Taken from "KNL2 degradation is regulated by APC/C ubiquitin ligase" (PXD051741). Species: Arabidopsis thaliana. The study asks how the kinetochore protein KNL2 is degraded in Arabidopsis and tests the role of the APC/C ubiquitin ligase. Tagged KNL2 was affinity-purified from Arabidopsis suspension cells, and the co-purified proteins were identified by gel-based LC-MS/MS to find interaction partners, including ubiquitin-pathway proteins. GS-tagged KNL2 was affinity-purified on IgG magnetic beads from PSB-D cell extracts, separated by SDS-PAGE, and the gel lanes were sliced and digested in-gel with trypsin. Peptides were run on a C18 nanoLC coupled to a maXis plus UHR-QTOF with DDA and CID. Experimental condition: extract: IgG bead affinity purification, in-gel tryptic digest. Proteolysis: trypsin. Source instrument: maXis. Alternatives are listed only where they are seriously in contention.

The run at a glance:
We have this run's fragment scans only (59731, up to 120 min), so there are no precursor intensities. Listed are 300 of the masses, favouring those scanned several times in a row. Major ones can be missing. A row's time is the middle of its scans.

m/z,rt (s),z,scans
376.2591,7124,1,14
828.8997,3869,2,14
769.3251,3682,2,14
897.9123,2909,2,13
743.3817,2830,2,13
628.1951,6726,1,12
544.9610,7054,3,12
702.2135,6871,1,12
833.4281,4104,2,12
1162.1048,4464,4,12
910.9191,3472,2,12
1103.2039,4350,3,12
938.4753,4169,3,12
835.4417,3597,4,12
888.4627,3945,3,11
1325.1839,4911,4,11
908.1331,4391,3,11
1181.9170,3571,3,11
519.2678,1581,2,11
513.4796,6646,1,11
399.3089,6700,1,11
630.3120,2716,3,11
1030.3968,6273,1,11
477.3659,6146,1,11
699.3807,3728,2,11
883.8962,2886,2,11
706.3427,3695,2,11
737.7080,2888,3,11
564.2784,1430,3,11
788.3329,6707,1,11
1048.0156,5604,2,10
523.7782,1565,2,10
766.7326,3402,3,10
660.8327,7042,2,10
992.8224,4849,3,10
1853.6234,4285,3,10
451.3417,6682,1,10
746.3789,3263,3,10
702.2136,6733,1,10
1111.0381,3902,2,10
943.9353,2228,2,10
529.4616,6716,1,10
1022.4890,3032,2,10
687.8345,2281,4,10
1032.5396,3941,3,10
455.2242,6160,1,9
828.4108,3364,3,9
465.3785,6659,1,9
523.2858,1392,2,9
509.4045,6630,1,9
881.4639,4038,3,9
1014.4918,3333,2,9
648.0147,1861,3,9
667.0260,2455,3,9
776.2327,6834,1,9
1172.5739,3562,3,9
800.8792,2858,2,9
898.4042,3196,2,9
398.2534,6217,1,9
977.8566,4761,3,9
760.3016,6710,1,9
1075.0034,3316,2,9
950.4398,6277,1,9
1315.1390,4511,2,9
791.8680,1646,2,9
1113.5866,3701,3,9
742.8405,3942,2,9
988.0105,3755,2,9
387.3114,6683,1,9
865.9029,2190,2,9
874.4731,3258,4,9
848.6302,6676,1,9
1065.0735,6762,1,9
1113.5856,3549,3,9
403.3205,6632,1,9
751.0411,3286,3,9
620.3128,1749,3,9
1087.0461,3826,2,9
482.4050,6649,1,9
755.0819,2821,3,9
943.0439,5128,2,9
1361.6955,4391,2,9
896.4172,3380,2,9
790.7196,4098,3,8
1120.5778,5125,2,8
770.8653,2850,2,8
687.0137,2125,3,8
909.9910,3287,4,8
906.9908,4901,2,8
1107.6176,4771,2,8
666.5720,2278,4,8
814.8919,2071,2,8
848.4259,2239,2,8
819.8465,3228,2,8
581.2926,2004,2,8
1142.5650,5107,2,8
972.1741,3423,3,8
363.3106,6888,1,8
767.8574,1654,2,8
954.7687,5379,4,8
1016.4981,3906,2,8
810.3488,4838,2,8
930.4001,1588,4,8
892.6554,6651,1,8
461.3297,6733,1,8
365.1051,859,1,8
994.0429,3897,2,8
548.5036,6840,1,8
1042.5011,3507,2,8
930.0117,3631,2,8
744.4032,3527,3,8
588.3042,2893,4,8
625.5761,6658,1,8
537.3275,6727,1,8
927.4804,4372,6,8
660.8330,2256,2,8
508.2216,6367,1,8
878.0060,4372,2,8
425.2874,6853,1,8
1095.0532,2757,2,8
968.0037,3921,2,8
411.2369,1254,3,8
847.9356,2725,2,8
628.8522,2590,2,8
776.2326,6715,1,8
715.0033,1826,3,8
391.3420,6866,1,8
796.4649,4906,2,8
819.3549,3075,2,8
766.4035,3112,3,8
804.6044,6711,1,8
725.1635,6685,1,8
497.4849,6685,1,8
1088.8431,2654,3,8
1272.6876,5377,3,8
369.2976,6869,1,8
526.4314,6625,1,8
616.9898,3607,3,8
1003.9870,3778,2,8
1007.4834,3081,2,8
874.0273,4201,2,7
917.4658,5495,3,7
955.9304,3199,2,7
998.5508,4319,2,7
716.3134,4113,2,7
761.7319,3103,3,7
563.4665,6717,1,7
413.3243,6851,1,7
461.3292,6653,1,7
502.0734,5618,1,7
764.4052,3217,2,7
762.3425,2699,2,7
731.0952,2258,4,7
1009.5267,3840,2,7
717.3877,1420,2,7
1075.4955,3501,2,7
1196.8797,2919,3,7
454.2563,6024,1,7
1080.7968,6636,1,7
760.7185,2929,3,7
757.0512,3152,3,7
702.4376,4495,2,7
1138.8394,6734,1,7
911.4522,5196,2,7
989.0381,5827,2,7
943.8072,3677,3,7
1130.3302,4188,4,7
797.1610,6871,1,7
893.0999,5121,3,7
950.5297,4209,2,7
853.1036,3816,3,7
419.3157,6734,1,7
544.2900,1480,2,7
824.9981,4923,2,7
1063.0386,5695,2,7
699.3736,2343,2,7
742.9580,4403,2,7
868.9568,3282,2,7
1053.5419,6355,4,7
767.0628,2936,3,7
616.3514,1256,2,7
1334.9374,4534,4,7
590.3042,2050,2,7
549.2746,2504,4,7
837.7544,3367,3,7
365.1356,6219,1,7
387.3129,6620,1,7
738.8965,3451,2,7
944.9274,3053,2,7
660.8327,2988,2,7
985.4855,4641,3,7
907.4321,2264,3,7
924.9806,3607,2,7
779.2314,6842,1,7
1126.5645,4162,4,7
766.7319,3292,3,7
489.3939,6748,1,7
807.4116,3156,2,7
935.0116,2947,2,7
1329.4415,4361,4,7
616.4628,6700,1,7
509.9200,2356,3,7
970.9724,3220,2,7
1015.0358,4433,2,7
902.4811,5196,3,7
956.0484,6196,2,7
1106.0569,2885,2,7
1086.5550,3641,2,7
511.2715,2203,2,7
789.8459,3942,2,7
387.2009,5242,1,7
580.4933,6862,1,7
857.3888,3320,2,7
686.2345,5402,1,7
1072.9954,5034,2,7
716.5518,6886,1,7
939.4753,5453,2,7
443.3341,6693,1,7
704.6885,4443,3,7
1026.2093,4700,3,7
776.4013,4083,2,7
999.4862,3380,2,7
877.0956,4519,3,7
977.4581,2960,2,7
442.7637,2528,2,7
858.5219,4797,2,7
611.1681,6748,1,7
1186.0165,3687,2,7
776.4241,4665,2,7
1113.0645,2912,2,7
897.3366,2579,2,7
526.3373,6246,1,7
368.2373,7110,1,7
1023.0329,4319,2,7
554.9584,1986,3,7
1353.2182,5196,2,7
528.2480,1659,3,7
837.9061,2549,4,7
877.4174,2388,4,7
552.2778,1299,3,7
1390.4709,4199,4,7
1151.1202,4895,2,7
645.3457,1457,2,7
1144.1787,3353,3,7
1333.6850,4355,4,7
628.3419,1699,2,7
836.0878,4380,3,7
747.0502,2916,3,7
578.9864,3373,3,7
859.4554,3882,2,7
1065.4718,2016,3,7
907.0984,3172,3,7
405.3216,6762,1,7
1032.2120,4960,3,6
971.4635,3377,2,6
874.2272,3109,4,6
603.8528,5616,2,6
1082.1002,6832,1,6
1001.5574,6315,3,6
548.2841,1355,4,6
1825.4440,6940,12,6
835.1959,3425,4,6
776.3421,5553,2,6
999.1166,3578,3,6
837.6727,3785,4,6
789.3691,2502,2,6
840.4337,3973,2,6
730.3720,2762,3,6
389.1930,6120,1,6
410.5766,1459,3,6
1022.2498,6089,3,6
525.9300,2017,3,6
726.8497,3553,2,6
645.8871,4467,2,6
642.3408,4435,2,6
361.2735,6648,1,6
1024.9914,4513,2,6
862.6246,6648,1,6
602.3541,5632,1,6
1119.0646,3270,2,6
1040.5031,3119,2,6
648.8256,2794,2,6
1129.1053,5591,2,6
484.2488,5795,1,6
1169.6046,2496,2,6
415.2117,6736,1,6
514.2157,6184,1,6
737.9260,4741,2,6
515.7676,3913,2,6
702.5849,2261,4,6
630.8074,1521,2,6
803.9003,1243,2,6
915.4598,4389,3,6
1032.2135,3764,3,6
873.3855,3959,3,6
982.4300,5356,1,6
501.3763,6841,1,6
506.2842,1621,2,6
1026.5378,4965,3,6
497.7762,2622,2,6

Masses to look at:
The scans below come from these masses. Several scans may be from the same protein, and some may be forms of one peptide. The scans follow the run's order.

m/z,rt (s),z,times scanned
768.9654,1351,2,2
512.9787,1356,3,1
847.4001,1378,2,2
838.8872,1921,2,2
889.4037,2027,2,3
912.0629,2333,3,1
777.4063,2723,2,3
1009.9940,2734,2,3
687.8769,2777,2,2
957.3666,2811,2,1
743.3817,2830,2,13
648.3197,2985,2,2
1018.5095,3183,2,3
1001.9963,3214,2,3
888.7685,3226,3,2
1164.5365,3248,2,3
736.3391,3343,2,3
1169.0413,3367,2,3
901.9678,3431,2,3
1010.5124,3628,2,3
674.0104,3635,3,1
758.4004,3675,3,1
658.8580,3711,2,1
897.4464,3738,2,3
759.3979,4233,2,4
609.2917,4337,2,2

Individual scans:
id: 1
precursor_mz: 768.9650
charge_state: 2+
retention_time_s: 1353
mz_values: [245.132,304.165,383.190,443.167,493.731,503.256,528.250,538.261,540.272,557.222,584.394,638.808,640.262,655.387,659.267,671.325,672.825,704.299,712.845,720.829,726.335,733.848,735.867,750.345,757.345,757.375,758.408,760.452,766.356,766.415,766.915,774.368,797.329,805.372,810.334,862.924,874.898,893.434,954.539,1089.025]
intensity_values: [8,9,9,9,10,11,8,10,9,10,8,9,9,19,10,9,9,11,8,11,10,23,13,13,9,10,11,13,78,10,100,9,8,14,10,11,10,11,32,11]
Possible sequences:
1) KVLNKPVEIQVGGR, 60%
Protein: DEAD-box ATP-dependent RNA helicase 42 (RH42, Q8H0U8) (or a close relative), if the peptide is right
Fragment assignments:
758.408 y7
954.539 y9
655.387 y12++
760.452 p-NH3++

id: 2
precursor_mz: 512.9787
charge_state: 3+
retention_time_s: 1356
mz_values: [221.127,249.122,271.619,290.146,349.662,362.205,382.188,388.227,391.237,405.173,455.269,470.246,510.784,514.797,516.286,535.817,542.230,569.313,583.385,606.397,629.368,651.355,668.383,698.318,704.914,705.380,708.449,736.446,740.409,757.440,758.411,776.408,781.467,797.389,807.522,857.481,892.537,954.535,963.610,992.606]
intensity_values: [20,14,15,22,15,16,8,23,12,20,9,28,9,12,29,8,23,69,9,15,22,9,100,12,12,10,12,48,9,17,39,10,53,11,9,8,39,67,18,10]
Possible sequences:
1) KVLNKPVEIQVGGR, 99%
Protein: DEAD-box ATP-dependent RNA helicase 42 (RH42, Q8H0U8) (or a close relative)
Fragment assignments:
388.227 y4
516.286 y5
629.368 y6
758.411 y7
857.481 y8
954.535 y9
704.914 y13++
583.385 b5

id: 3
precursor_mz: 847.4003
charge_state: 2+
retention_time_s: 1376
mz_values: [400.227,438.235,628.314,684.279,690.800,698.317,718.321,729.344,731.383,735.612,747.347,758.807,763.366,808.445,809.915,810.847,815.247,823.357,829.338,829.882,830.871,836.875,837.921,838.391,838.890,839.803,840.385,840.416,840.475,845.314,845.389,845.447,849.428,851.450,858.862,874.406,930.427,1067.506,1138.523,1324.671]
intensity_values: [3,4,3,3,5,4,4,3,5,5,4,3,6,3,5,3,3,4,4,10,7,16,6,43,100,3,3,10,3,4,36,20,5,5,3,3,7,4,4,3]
Possible sequences:
1) QGIEQAHGTGYGGSGFK, 90%
Protein: DEAD-box ATP-dependent RNA helicase 42 (RH42, Q8H0U8) (or a close relative)
Fragment assignments:
438.235 y4
930.427 y10
1067.506 y11
1138.523 y12
698.317 y14++
747.347 b7-NH3
838.391 p-H2O++
838.890 p-NH3++

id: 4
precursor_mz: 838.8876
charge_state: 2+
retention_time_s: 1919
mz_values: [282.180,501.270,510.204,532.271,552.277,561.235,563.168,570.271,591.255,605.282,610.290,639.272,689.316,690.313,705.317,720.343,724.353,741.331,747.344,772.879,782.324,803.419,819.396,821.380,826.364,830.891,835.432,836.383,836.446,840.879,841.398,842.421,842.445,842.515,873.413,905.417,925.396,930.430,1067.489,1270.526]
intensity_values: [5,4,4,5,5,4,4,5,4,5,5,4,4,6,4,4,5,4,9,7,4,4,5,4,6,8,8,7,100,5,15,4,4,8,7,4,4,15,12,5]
Possible sequences:
1) [Gln->pyro-Glu]-QGIEQAHGTGYGGSGFK, 90%
Protein: DEAD-box ATP-dependent RNA helicase 42 (RH42, Q8H0U8) (or a close relative)
Fragment assignments:
552.277 y6
873.413 y9
930.430 y10
1067.489 y11
610.290 b6
747.344 b7
905.417 b9
689.316 y14-H2O++

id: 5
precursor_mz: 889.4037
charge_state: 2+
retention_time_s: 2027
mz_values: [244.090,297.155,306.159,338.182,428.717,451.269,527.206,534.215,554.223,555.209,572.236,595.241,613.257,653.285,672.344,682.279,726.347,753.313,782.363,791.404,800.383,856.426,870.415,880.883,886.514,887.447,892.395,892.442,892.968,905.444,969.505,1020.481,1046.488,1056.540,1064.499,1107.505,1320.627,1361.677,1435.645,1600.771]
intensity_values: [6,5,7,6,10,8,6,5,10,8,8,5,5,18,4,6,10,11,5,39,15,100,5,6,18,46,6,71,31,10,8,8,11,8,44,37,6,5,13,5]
Possible sequences:
1) ENVDNVDSNPNEIYR, 99%
Protein: hypothetical protein (AT9943_LOCUS18461, A0A7G2F653)
Fragment assignments:
338.182 y2
451.269 y3
791.404 y6
905.444 y7
1107.505 y9
1320.627 y11
1435.645 y12
244.090 b2
572.236 b5
887.447 y7-H2O
554.223 b5-H2O
555.209 b5-NH3
653.285 b6-H2O
880.883 p-NH3++

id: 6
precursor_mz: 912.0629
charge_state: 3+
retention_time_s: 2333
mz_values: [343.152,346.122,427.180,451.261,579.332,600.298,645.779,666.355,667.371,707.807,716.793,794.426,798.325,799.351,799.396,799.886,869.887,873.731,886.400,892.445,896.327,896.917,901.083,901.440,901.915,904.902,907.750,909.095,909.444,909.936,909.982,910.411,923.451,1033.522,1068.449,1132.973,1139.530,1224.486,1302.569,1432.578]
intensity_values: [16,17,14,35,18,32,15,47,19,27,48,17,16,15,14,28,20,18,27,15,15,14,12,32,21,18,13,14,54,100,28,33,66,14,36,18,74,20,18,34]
Possible sequences:
1) AASLQEGGGDSDSQEYSEEQSQYLR, 90%
Protein: hypothetical protein (AT9943_LOCUS18461, A0A7G2F653)
Fragment assignments:
451.261 y3
579.332 y4
666.355 y5
794.426 y6
923.451 y7
1139.530 y9
600.298 b6
886.400 b10
1432.578 b15
707.807 y11-NH3++
346.122 internal SEE

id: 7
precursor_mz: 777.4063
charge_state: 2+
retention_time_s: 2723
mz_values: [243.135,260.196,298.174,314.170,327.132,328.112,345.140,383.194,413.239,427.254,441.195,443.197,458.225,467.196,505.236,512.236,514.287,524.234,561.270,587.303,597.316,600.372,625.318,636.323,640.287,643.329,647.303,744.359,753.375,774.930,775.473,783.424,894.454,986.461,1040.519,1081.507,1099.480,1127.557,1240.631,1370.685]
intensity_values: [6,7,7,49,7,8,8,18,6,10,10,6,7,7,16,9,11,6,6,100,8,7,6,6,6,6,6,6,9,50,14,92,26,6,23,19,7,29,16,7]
Possible sequences:
1) ALELSEQPVPDDLK, 99%
Protein: DEAD-box ATP-dependent RNA helicase 42 (RH42, Q8H0U8)
Fragment assignments:
260.196 y2
587.303 y5
783.424 y7
1040.519 y9
1127.557 y10
1240.631 y11
314.170 b3
427.254 b4
514.287 b5
643.329 b6
894.454 y8-NH3
625.318 b6-H2O
753.375 b7-H2O
243.135 internal LE
327.132 internal SEQ-H2O
328.112 internal PDD
345.140 internal SEQ
441.195 internal PDDL
458.225 internal LSEQ
524.234 internal PVPDD

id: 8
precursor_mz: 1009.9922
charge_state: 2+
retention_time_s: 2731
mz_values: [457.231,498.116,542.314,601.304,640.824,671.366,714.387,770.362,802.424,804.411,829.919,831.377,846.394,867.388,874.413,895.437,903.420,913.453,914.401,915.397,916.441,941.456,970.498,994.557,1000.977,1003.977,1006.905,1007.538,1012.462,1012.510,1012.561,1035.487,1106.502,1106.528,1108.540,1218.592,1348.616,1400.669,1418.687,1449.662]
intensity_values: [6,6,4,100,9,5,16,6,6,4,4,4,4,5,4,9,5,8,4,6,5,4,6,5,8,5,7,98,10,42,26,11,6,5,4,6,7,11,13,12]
Possible sequences:
1) VLEDITNQAM[Oxidation]SSLPGGASGR, 90%
Protein: DEAD-box ATP-dependent RNA helicase 42 (RH42, Q8H0U8)
Fragment assignments:
601.304 y7
714.387 y8
1035.487 y11
1106.528 y12
1348.616 y14
1449.662 y15
457.231 b4
671.366 b6
913.453 b8
1418.687 b13
895.437 b8-H2O
1400.669 b13-H2O
1000.977 p-H2O++

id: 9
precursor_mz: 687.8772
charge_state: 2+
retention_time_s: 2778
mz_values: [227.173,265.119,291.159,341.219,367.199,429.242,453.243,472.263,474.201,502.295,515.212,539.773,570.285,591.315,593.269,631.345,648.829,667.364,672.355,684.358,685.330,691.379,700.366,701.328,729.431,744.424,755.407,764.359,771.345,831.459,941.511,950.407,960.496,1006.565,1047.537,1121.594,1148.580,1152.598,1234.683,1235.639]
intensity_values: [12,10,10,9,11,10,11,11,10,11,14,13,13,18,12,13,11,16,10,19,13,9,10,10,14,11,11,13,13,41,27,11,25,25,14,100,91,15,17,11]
Possible sequences:
1) LITSESIEVLDR, 99%
Protein: hypothetical protein (AT9943_LOCUS18461, A0A7G2F653)
Fragment assignments:
502.295 y4
631.345 y5
831.459 y7
960.496 y8
1047.537 y9
1148.580 y10
227.173 b2
744.424 b7

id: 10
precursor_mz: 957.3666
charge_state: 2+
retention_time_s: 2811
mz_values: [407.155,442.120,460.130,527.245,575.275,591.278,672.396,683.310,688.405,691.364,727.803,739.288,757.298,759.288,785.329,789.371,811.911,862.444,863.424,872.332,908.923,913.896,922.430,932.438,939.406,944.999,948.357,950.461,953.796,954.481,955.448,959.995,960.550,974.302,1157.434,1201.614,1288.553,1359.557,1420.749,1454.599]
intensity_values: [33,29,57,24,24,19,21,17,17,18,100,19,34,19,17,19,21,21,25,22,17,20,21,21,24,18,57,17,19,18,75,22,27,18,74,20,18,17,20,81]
Possible sequences:
1) NDDDPSLDEDDEEFMK, 90%
Protein: DEAD-box ATP-dependent RNA helicase 42 (RH42, Q8H0U8)
Fragment assignments:
683.310 y5
1157.434 y9
1454.599 y12
727.803 y12++
785.329 y13++
460.130 b4
757.298 b7
872.332 b8
442.120 b4-H2O
739.288 b7-H2O
948.357 p-H2O++

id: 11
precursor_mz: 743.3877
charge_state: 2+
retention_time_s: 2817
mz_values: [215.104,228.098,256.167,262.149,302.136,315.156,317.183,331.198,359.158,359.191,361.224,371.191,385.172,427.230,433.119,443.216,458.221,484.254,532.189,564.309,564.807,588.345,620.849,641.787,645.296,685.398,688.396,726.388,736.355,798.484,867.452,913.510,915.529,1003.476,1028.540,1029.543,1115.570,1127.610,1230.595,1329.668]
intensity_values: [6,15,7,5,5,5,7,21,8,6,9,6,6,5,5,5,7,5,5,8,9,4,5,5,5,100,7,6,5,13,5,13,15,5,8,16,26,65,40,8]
Possible sequences:
1) LGAESDNVNIAVGAR, 60%
Protein: Ribulose bisphosphate carboxylase/oxygenase activase, chloroplastic (At1g73110, A0A5S9WTY3), if the peptide is right
Fragment assignments:
913.510 y9
1028.540 y10
1115.570 y11
371.191 b4
458.221 b5

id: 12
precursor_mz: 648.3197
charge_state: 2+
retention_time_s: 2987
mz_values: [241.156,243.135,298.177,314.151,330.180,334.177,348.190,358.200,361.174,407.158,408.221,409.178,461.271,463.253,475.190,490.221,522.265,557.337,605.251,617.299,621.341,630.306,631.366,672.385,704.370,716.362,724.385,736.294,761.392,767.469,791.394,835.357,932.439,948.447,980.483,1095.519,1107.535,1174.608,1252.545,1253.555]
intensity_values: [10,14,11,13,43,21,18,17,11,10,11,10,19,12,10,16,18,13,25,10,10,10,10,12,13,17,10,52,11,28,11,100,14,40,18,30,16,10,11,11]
Possible sequences:
1) VTFLVMDEADR, 99%
Protein: DEAD-box ATP-dependent RNA helicase 42 (RH42, Q8H0U8)
Fragment assignments:
490.221 y4
605.251 y5
736.294 y6
835.357 y7
948.447 y8
1095.519 y9
348.190 b3
461.271 b4
409.178 y7-H2O++
330.180 b3-H2O

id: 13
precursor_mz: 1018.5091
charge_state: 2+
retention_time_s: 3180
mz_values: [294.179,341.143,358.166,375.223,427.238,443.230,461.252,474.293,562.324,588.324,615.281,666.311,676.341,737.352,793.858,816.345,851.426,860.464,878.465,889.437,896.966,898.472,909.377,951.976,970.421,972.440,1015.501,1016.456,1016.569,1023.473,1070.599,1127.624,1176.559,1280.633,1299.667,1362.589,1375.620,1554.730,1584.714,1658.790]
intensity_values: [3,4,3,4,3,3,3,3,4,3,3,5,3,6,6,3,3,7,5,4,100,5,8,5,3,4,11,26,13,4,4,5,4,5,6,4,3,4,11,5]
Possible sequences:
1) DQPPVEAGDGPIGLVM[Oxidation]APTR, 90%
Protein: DEAD-box ATP-dependent RNA helicase 42 (RH42, Q8H0U8) (or a close relative)
Fragment assignments:
860.464 y8
1070.599 y10
1127.624 y11
1299.667 y13
896.966 y18++
341.143 b3
666.311 b6
737.352 b7
909.377 b9
1176.559 b12
427.238 y4-NH3
951.976 y19-H2O++
294.179 internal PPV

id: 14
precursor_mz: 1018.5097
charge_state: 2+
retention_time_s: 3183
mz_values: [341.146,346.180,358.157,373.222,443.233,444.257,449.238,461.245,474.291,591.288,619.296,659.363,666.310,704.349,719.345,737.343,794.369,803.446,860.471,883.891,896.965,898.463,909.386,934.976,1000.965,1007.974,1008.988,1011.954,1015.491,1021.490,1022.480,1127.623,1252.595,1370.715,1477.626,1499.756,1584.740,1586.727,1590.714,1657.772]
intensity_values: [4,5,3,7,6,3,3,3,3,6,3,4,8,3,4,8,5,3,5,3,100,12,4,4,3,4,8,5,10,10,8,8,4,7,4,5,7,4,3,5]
The same precursor as scan 13 and at about the same time. Recurring here: that scan's b3, b6, b7, b9, y8, y11 and y18++.
Possible sequences:
1) DQPPVEAGDGPIGLVM[Oxidation]APTR, 99%
Protein: DEAD-box ATP-dependent RNA helicase 42 (RH42, Q8H0U8) (or a close relative)
Fragment assignments:
373.222 y3
444.257 y4
591.288 y5
803.446 y7
860.471 y8
1127.623 y11
1370.715 y14
1499.756 y15
896.965 y18++
341.146 b3
666.310 b6
737.343 b7
794.369 b8
909.386 b9
719.345 b7-H2O

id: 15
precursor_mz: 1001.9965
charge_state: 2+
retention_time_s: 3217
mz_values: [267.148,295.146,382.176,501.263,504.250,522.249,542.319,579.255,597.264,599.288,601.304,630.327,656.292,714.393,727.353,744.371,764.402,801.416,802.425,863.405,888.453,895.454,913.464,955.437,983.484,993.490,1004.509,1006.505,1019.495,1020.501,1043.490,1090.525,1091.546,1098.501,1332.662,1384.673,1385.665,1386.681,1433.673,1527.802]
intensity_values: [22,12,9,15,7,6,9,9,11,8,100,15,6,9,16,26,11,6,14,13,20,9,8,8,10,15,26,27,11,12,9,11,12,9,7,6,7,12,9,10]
Compared with scan 8, the neutral mass is about 15.99 Da lighter. The peaks in common include scan 8's b8, y7 and y8. Moved by the same mass: that scan's y11 to 1019.495, y12 to 1090.525, y15 to 1433.673.
Possible sequences:
1) VLEDITNQAMSSLPGGASGR, 90%
Protein: DEAD-box ATP-dependent RNA helicase 42 (RH42, Q8H0U8)
Fragment assignments:
504.250 y6
601.304 y7
714.393 y8
801.416 y9
888.453 y10
1019.495 y11
1090.525 y12
1433.673 y15
913.464 b8
895.454 b8-H2O
1098.501 b10-NH3
1384.673 b13-H2O
1385.665 b13-NH3
993.490 p-NH3++
1020.501 y11 13C

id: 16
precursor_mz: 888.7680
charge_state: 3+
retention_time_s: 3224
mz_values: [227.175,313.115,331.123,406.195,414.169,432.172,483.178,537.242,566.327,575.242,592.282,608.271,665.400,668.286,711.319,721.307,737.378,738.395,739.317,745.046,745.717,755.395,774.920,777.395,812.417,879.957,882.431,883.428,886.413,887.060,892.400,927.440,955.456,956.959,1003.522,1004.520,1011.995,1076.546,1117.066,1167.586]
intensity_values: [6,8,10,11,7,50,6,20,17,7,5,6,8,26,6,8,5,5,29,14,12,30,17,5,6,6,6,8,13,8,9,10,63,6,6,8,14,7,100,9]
Possible sequences:
1) DSQTPLLGGENPELHPSDFTGVTPR, 90%
Protein: Cell division cycle 5-like protein (CDC5, P92948)
Fragment assignments:
1076.546 y10
955.456 y18++
1011.995 y19++
1117.066 y21++
1167.586 y22++
331.123 b3
432.172 b4
755.395 b7
812.417 b8
313.115 b3-H2O
414.169 b4-H2O
737.378 b7-H2O
227.175 internal LL

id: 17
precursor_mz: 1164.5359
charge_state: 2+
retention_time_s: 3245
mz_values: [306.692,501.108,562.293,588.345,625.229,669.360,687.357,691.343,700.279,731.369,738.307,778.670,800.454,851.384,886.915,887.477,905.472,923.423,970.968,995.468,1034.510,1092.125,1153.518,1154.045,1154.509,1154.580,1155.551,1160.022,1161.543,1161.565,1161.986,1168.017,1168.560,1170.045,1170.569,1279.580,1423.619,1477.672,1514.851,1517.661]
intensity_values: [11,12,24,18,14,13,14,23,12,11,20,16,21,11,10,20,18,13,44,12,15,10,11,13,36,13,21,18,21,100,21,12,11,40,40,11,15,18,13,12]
Possible sequences:
1) MGYASDLLAENEELTEGSAATR, 90%
Protein: Cell division cycle 5-like protein (CDC5, P92948)
Fragment assignments:
562.293 y6
691.343 y7
905.472 y9
1034.510 y10
1477.672 y14
625.229 b6
738.307 b7
851.384 b8
1423.619 b13
1155.551 p-H2O++

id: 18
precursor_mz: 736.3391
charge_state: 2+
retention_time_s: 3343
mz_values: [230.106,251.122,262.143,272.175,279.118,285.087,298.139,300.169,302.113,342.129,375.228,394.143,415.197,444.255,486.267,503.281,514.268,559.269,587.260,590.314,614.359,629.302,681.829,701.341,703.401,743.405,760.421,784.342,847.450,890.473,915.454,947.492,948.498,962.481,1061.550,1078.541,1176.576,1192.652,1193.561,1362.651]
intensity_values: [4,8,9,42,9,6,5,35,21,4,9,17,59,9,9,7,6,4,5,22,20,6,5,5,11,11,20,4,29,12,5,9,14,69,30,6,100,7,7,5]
Possible sequences:
1) MFDMGFEPQITR, 90%
Protein: DEAD-box ATP-dependent RNA helicase 42 (RH42, Q8H0U8) (or a close relative)
Fragment assignments:
614.359 y5
743.405 y6
890.473 y7
947.492 y8
1078.541 y9
1193.561 y10
279.118 b2
394.143 b3
251.122 a2

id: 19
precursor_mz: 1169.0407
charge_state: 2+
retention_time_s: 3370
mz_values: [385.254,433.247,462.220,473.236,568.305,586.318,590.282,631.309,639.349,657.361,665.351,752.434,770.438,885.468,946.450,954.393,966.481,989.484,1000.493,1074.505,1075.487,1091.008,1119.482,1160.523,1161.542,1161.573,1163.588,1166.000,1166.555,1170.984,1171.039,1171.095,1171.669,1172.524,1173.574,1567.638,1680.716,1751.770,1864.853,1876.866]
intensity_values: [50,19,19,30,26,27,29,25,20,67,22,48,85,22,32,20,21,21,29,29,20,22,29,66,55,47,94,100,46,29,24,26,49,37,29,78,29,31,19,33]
Possible sequences:
1) SASQVLAIDDFDENELQEADK, 99%
Protein: Cell division cycle 5-like protein (CDC5, P92948)
Fragment assignments:
462.220 y4
590.282 y5
946.450 y8
1075.487 y9
1567.638 y13
1680.716 y14
1751.770 y15
1864.853 y16
473.236 b5
586.318 b6
657.361 b7
770.438 b8
885.468 b9
1000.493 b10
1172.524 y10-H2O
568.305 b6-H2O
639.349 b7-H2O
752.434 b8-H2O
1160.523 p-NH3++

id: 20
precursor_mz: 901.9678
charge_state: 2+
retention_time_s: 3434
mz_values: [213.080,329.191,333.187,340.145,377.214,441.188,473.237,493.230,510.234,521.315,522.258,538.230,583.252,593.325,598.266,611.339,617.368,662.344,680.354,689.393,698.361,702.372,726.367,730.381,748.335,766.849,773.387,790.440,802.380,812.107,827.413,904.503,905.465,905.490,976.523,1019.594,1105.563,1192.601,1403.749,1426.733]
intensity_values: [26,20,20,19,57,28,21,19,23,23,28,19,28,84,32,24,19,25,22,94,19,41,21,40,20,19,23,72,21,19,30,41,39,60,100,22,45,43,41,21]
Possible sequences:
1) ETLGPISEWTGAAITTR, 90%
Protein: DEAD-box ATP-dependent RNA helicase 42 (RH42, Q8H0U8)
Fragment assignments:
377.214 y3
689.393 y7
790.440 y8
976.523 y9
1105.563 y10
1192.601 y11
730.381 y14++
611.339 b6
827.413 b8
1426.733 b14
593.325 b6-H2O
680.354 b7-H2O

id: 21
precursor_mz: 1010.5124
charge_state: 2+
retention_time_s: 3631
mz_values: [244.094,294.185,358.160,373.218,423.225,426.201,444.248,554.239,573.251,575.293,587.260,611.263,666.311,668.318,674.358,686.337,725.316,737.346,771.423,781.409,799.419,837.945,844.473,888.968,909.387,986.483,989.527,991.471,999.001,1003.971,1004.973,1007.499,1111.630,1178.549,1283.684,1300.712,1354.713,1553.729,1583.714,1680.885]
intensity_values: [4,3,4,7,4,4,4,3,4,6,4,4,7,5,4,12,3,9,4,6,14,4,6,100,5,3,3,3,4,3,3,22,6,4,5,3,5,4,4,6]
Against scan 13, this peptide measures about 15.99 Da lighter. The peaks in common include scan 13's b6, b7 and b9. Shifted by that mass, divided by the ion's charge: that scan's y8 to 844.473, y11 to 1111.630, y13 to 1283.684, y18++ to 888.968.
Possible sequences:
1) DQPPVEAGDGPIGLVMAPTR, 90%
Protein: DEAD-box ATP-dependent RNA helicase 42 (RH42, Q8H0U8) (or a close relative)
Fragment assignments:
373.218 y3
444.248 y4
575.293 y5
674.358 y6
844.473 y8
1111.630 y11
1283.684 y13
1354.713 y14
888.968 y18++
244.094 b2
666.311 b6
737.346 b7
909.387 b9
423.225 internal PPVE

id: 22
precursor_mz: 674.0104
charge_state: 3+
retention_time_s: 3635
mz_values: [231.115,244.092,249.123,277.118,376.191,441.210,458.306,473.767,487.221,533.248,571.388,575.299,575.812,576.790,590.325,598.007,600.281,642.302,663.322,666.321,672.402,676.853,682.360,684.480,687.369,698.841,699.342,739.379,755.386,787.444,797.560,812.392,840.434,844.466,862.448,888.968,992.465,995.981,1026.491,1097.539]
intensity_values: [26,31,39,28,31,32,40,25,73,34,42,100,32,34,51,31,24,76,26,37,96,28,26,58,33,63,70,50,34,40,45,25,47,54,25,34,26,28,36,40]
Same neutral mass as scan 21, at another charge and at about the same time. Recurring here: scan 21's b2, y5, y8 and y18++.
Possible sequences:
1) DQPPVEAGDGPIGLVMAPTR, 90%
Protein: DEAD-box ATP-dependent RNA helicase 42 (RH42, Q8H0U8) (or a close relative)
Fragment assignments:
575.299 y5
787.444 y7
844.466 y8
840.434 y17++
888.968 y18++
244.092 b2

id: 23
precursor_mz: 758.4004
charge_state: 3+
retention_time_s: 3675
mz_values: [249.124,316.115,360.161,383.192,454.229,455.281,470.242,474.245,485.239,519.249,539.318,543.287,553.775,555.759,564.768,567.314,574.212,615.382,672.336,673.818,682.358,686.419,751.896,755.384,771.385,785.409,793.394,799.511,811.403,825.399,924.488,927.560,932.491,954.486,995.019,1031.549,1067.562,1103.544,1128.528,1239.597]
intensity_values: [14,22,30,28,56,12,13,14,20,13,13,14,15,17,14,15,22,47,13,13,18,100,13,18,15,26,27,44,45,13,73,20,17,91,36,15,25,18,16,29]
Possible sequences:
1) AGGGEISQQQATFAQIAAIAAAAK, 90%
Protein: DEAD-box ATP-dependent RNA helicase 42 (RH42, Q8H0U8)
Fragment assignments:
615.382 y7
686.419 y8
799.511 y9
927.560 y10
485.239 b6
1128.528 b12

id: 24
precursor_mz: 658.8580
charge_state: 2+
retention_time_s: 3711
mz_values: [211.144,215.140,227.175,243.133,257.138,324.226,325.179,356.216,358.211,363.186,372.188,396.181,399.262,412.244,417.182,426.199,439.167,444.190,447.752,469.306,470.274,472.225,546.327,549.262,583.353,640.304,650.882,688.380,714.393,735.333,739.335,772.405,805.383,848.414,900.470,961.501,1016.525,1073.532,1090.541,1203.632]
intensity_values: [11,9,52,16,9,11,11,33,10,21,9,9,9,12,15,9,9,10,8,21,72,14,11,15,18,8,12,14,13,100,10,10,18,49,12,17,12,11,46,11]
Possible sequences:
1) LLELLGEWSEK, 99%
Protein: DEAD-box ATP-dependent RNA helicase 42 (RH42, Q8H0U8)
Fragment assignments:
363.186 y3
549.262 y4
735.333 y6
848.414 y7
961.501 y8
1090.541 y9
1203.632 y10
227.175 b2
356.216 b3
469.306 b4
1073.532 y9-NH3
215.140 internal LE-CO
243.133 internal LE
Further peaks fit a co-eluting peptide: MGLDWMLPPTR/2 at m/z 658.83, with b4 417.182, y4 470.274, y5 583.353, y6 714.393, y7 900.470

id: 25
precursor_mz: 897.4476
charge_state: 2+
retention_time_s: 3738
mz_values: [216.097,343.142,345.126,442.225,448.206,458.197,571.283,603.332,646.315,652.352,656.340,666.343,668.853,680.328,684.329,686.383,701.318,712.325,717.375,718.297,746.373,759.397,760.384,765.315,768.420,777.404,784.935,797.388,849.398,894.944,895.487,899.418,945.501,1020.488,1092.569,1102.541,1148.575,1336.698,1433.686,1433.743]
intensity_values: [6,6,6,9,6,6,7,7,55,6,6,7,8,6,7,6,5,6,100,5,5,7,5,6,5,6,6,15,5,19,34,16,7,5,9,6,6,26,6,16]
Possible sequences:
1) LSC[Carbamidomethyl]PPFFSVIPDTTGR, 90%
Protein: hypothetical protein (AT9943_LOCUS18461, A0A7G2F653)
Fragment assignments:
646.315 y6
759.397 y7
945.501 y9
1092.569 y10
1336.698 y12
668.853 y12++
1433.743 y13
717.375 y13++
797.388 y14++
849.398 b7
1148.575 b10
343.142 b3-H2O

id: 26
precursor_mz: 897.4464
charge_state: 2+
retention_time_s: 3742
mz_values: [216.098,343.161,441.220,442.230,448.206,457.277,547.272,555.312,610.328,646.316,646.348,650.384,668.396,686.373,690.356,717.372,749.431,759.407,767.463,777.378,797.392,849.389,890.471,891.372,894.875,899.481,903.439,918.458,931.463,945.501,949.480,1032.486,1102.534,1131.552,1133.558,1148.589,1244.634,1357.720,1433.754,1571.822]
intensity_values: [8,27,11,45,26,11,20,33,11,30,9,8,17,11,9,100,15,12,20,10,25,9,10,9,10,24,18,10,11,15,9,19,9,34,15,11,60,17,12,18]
Same precursor as scan 25 and at about the same time. The peaks in common include that scan's b7, b10, y6, y7, y9, y13, y13++ and y14++.
Possible sequences:
1) LSC[Carbamidomethyl]PPFFSVIPDTTGR, 90%
Protein: hypothetical protein (AT9943_LOCUS18461, A0A7G2F653)
Fragment assignments:
646.316 y6
759.407 y7
945.501 y9
1433.754 y13
717.372 y13++
797.392 y14++
849.389 b7
1148.589 b10

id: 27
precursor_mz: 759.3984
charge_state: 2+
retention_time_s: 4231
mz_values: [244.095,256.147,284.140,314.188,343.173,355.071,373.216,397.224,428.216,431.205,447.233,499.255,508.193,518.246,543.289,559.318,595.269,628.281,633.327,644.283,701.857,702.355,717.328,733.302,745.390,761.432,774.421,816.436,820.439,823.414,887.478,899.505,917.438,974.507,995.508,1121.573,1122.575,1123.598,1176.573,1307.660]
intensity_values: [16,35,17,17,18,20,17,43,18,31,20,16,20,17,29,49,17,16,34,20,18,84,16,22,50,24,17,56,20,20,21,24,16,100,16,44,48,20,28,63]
Possible sequences:
1) LPWFSAAWLGVDR, 99%
Protein: hypothetical protein (AT9943_LOCUS18461, A0A7G2F653)
Fragment assignments:
559.318 y5
745.390 y6
816.436 y7
887.478 y8
974.507 y9
1121.573 y10
1307.660 y11
397.224 b3
702.355 b6
284.140 internal PW
431.205 internal PWF
1122.575 y10 13C

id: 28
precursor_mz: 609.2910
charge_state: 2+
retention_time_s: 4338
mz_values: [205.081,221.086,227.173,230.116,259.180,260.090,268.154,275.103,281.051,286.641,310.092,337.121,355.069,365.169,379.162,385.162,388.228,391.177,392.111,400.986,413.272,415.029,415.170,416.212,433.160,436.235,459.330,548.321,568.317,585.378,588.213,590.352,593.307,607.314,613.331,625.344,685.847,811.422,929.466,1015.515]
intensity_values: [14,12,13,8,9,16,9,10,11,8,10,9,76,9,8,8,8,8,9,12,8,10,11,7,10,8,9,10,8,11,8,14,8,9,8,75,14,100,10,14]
Possible sequences:
1) DSGFWGFFVR, 99%
Protein: hypothetical protein (AT9943_LOCUS18461, A0A7G2F653)
Fragment assignments:
568.317 y4
625.344 y5
811.422 y6
1015.515 y8
260.090 b3
391.177 internal GFW

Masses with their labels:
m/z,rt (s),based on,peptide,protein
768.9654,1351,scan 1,KVLNKPVEIQVGGR (uncertain),"RH42 (or a close relative), if the peptide is right"
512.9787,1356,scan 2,KVLNKPVEIQVGGR,RH42 (or a close relative)
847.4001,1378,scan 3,QGIEQAHGTGYGGSGFK,RH42 (or a close relative)
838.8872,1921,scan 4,[Gln->pyro-Glu]-QGIEQAHGTGYGGSGFK,RH42 (or a close relative)
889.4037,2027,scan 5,ENVDNVDSNPNEIYR,hypothetical protein (A0A7G2F653)
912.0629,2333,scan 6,AASLQEGGGDSDSQEYSEEQSQYLR,hypothetical protein (A0A7G2F653)
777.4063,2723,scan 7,ALELSEQPVPDDLK,RH42
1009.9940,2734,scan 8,VLEDITNQAM[Oxidation]SSLPGGASGR,RH42
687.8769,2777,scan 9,LITSESIEVLDR,hypothetical protein (A0A7G2F653)
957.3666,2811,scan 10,NDDDPSLDEDDEEFMK,RH42
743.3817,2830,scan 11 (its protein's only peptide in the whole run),LGAESDNVNIAVGAR (uncertain),"Ribulose bisphosphate carboxylase/oxygenase activase, chloroplastic (A0A5S9WTY3), if the peptide is right (rests on one peptide)"
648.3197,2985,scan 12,VTFLVMDEADR,RH42
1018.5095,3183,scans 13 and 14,DQPPVEAGDGPIGLVM[Oxidation]APTR,RH42 (or a close relative)
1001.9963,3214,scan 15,VLEDITNQAMSSLPGGASGR,RH42
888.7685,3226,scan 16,DSQTPLLGGENPELHPSDFTGVTPR,CDC5
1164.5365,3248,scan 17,MGYASDLLAENEELTEGSAATR,CDC5
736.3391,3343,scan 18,MFDMGFEPQITR,RH42 (or a close relative)
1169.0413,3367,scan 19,SASQVLAIDDFDENELQEADK,CDC5
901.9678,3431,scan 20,ETLGPISEWTGAAITTR,RH42
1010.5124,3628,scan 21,DQPPVEAGDGPIGLVMAPTR,RH42 (or a close relative)
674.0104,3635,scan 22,DQPPVEAGDGPIGLVMAPTR,RH42 (or a close relative)
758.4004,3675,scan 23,AGGGEISQQQATFAQIAAIAAAAK,RH42
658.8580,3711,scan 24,LLELLGEWSEK,RH42
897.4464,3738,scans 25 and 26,LSC[Carbamidomethyl]PPFFSVIPDTTGR,hypothetical protein (A0A7G2F653)
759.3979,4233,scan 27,LPWFSAAWLGVDR,hypothetical protein (A0A7G2F653)
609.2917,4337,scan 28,DSGFWGFFVR,hypothetical protein (A0A7G2F653)

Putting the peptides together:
- Scans 2, 3, 4, 7, 8, 10, 12, 13, 14, 15, 18, 20, 21, 22, 23 and 24: 11 peptides of DEAD-box ATP-dependent RNA helicase 42 (RH42, Q8H0U8). These scans cover residues 451-466, 593-612, 680-702, 730-743, 766-776, 894-907, 919-935, 974-997, 1088-1104 and 1143-1162 of its 1166 residues. 4 of the peptides could also come from a close relative. Scan 1 may belong here too.
- Scans 5, 6, 9, 25, 26, 27 and 28: 6 peptides of hypothetical protein (AT9943_LOCUS18461, A0A7G2F653). These scans cover residues 274-286, 418-433, 506-517, 752-776, 794-803 and 824-838 of its 1016 residues.
- Scans 16, 17 and 19: 3 peptides of Cell division cycle 5-like protein (CDC5, P92948). These scans cover residues 313-334, 377-401 and 615-635 of its 844 residues.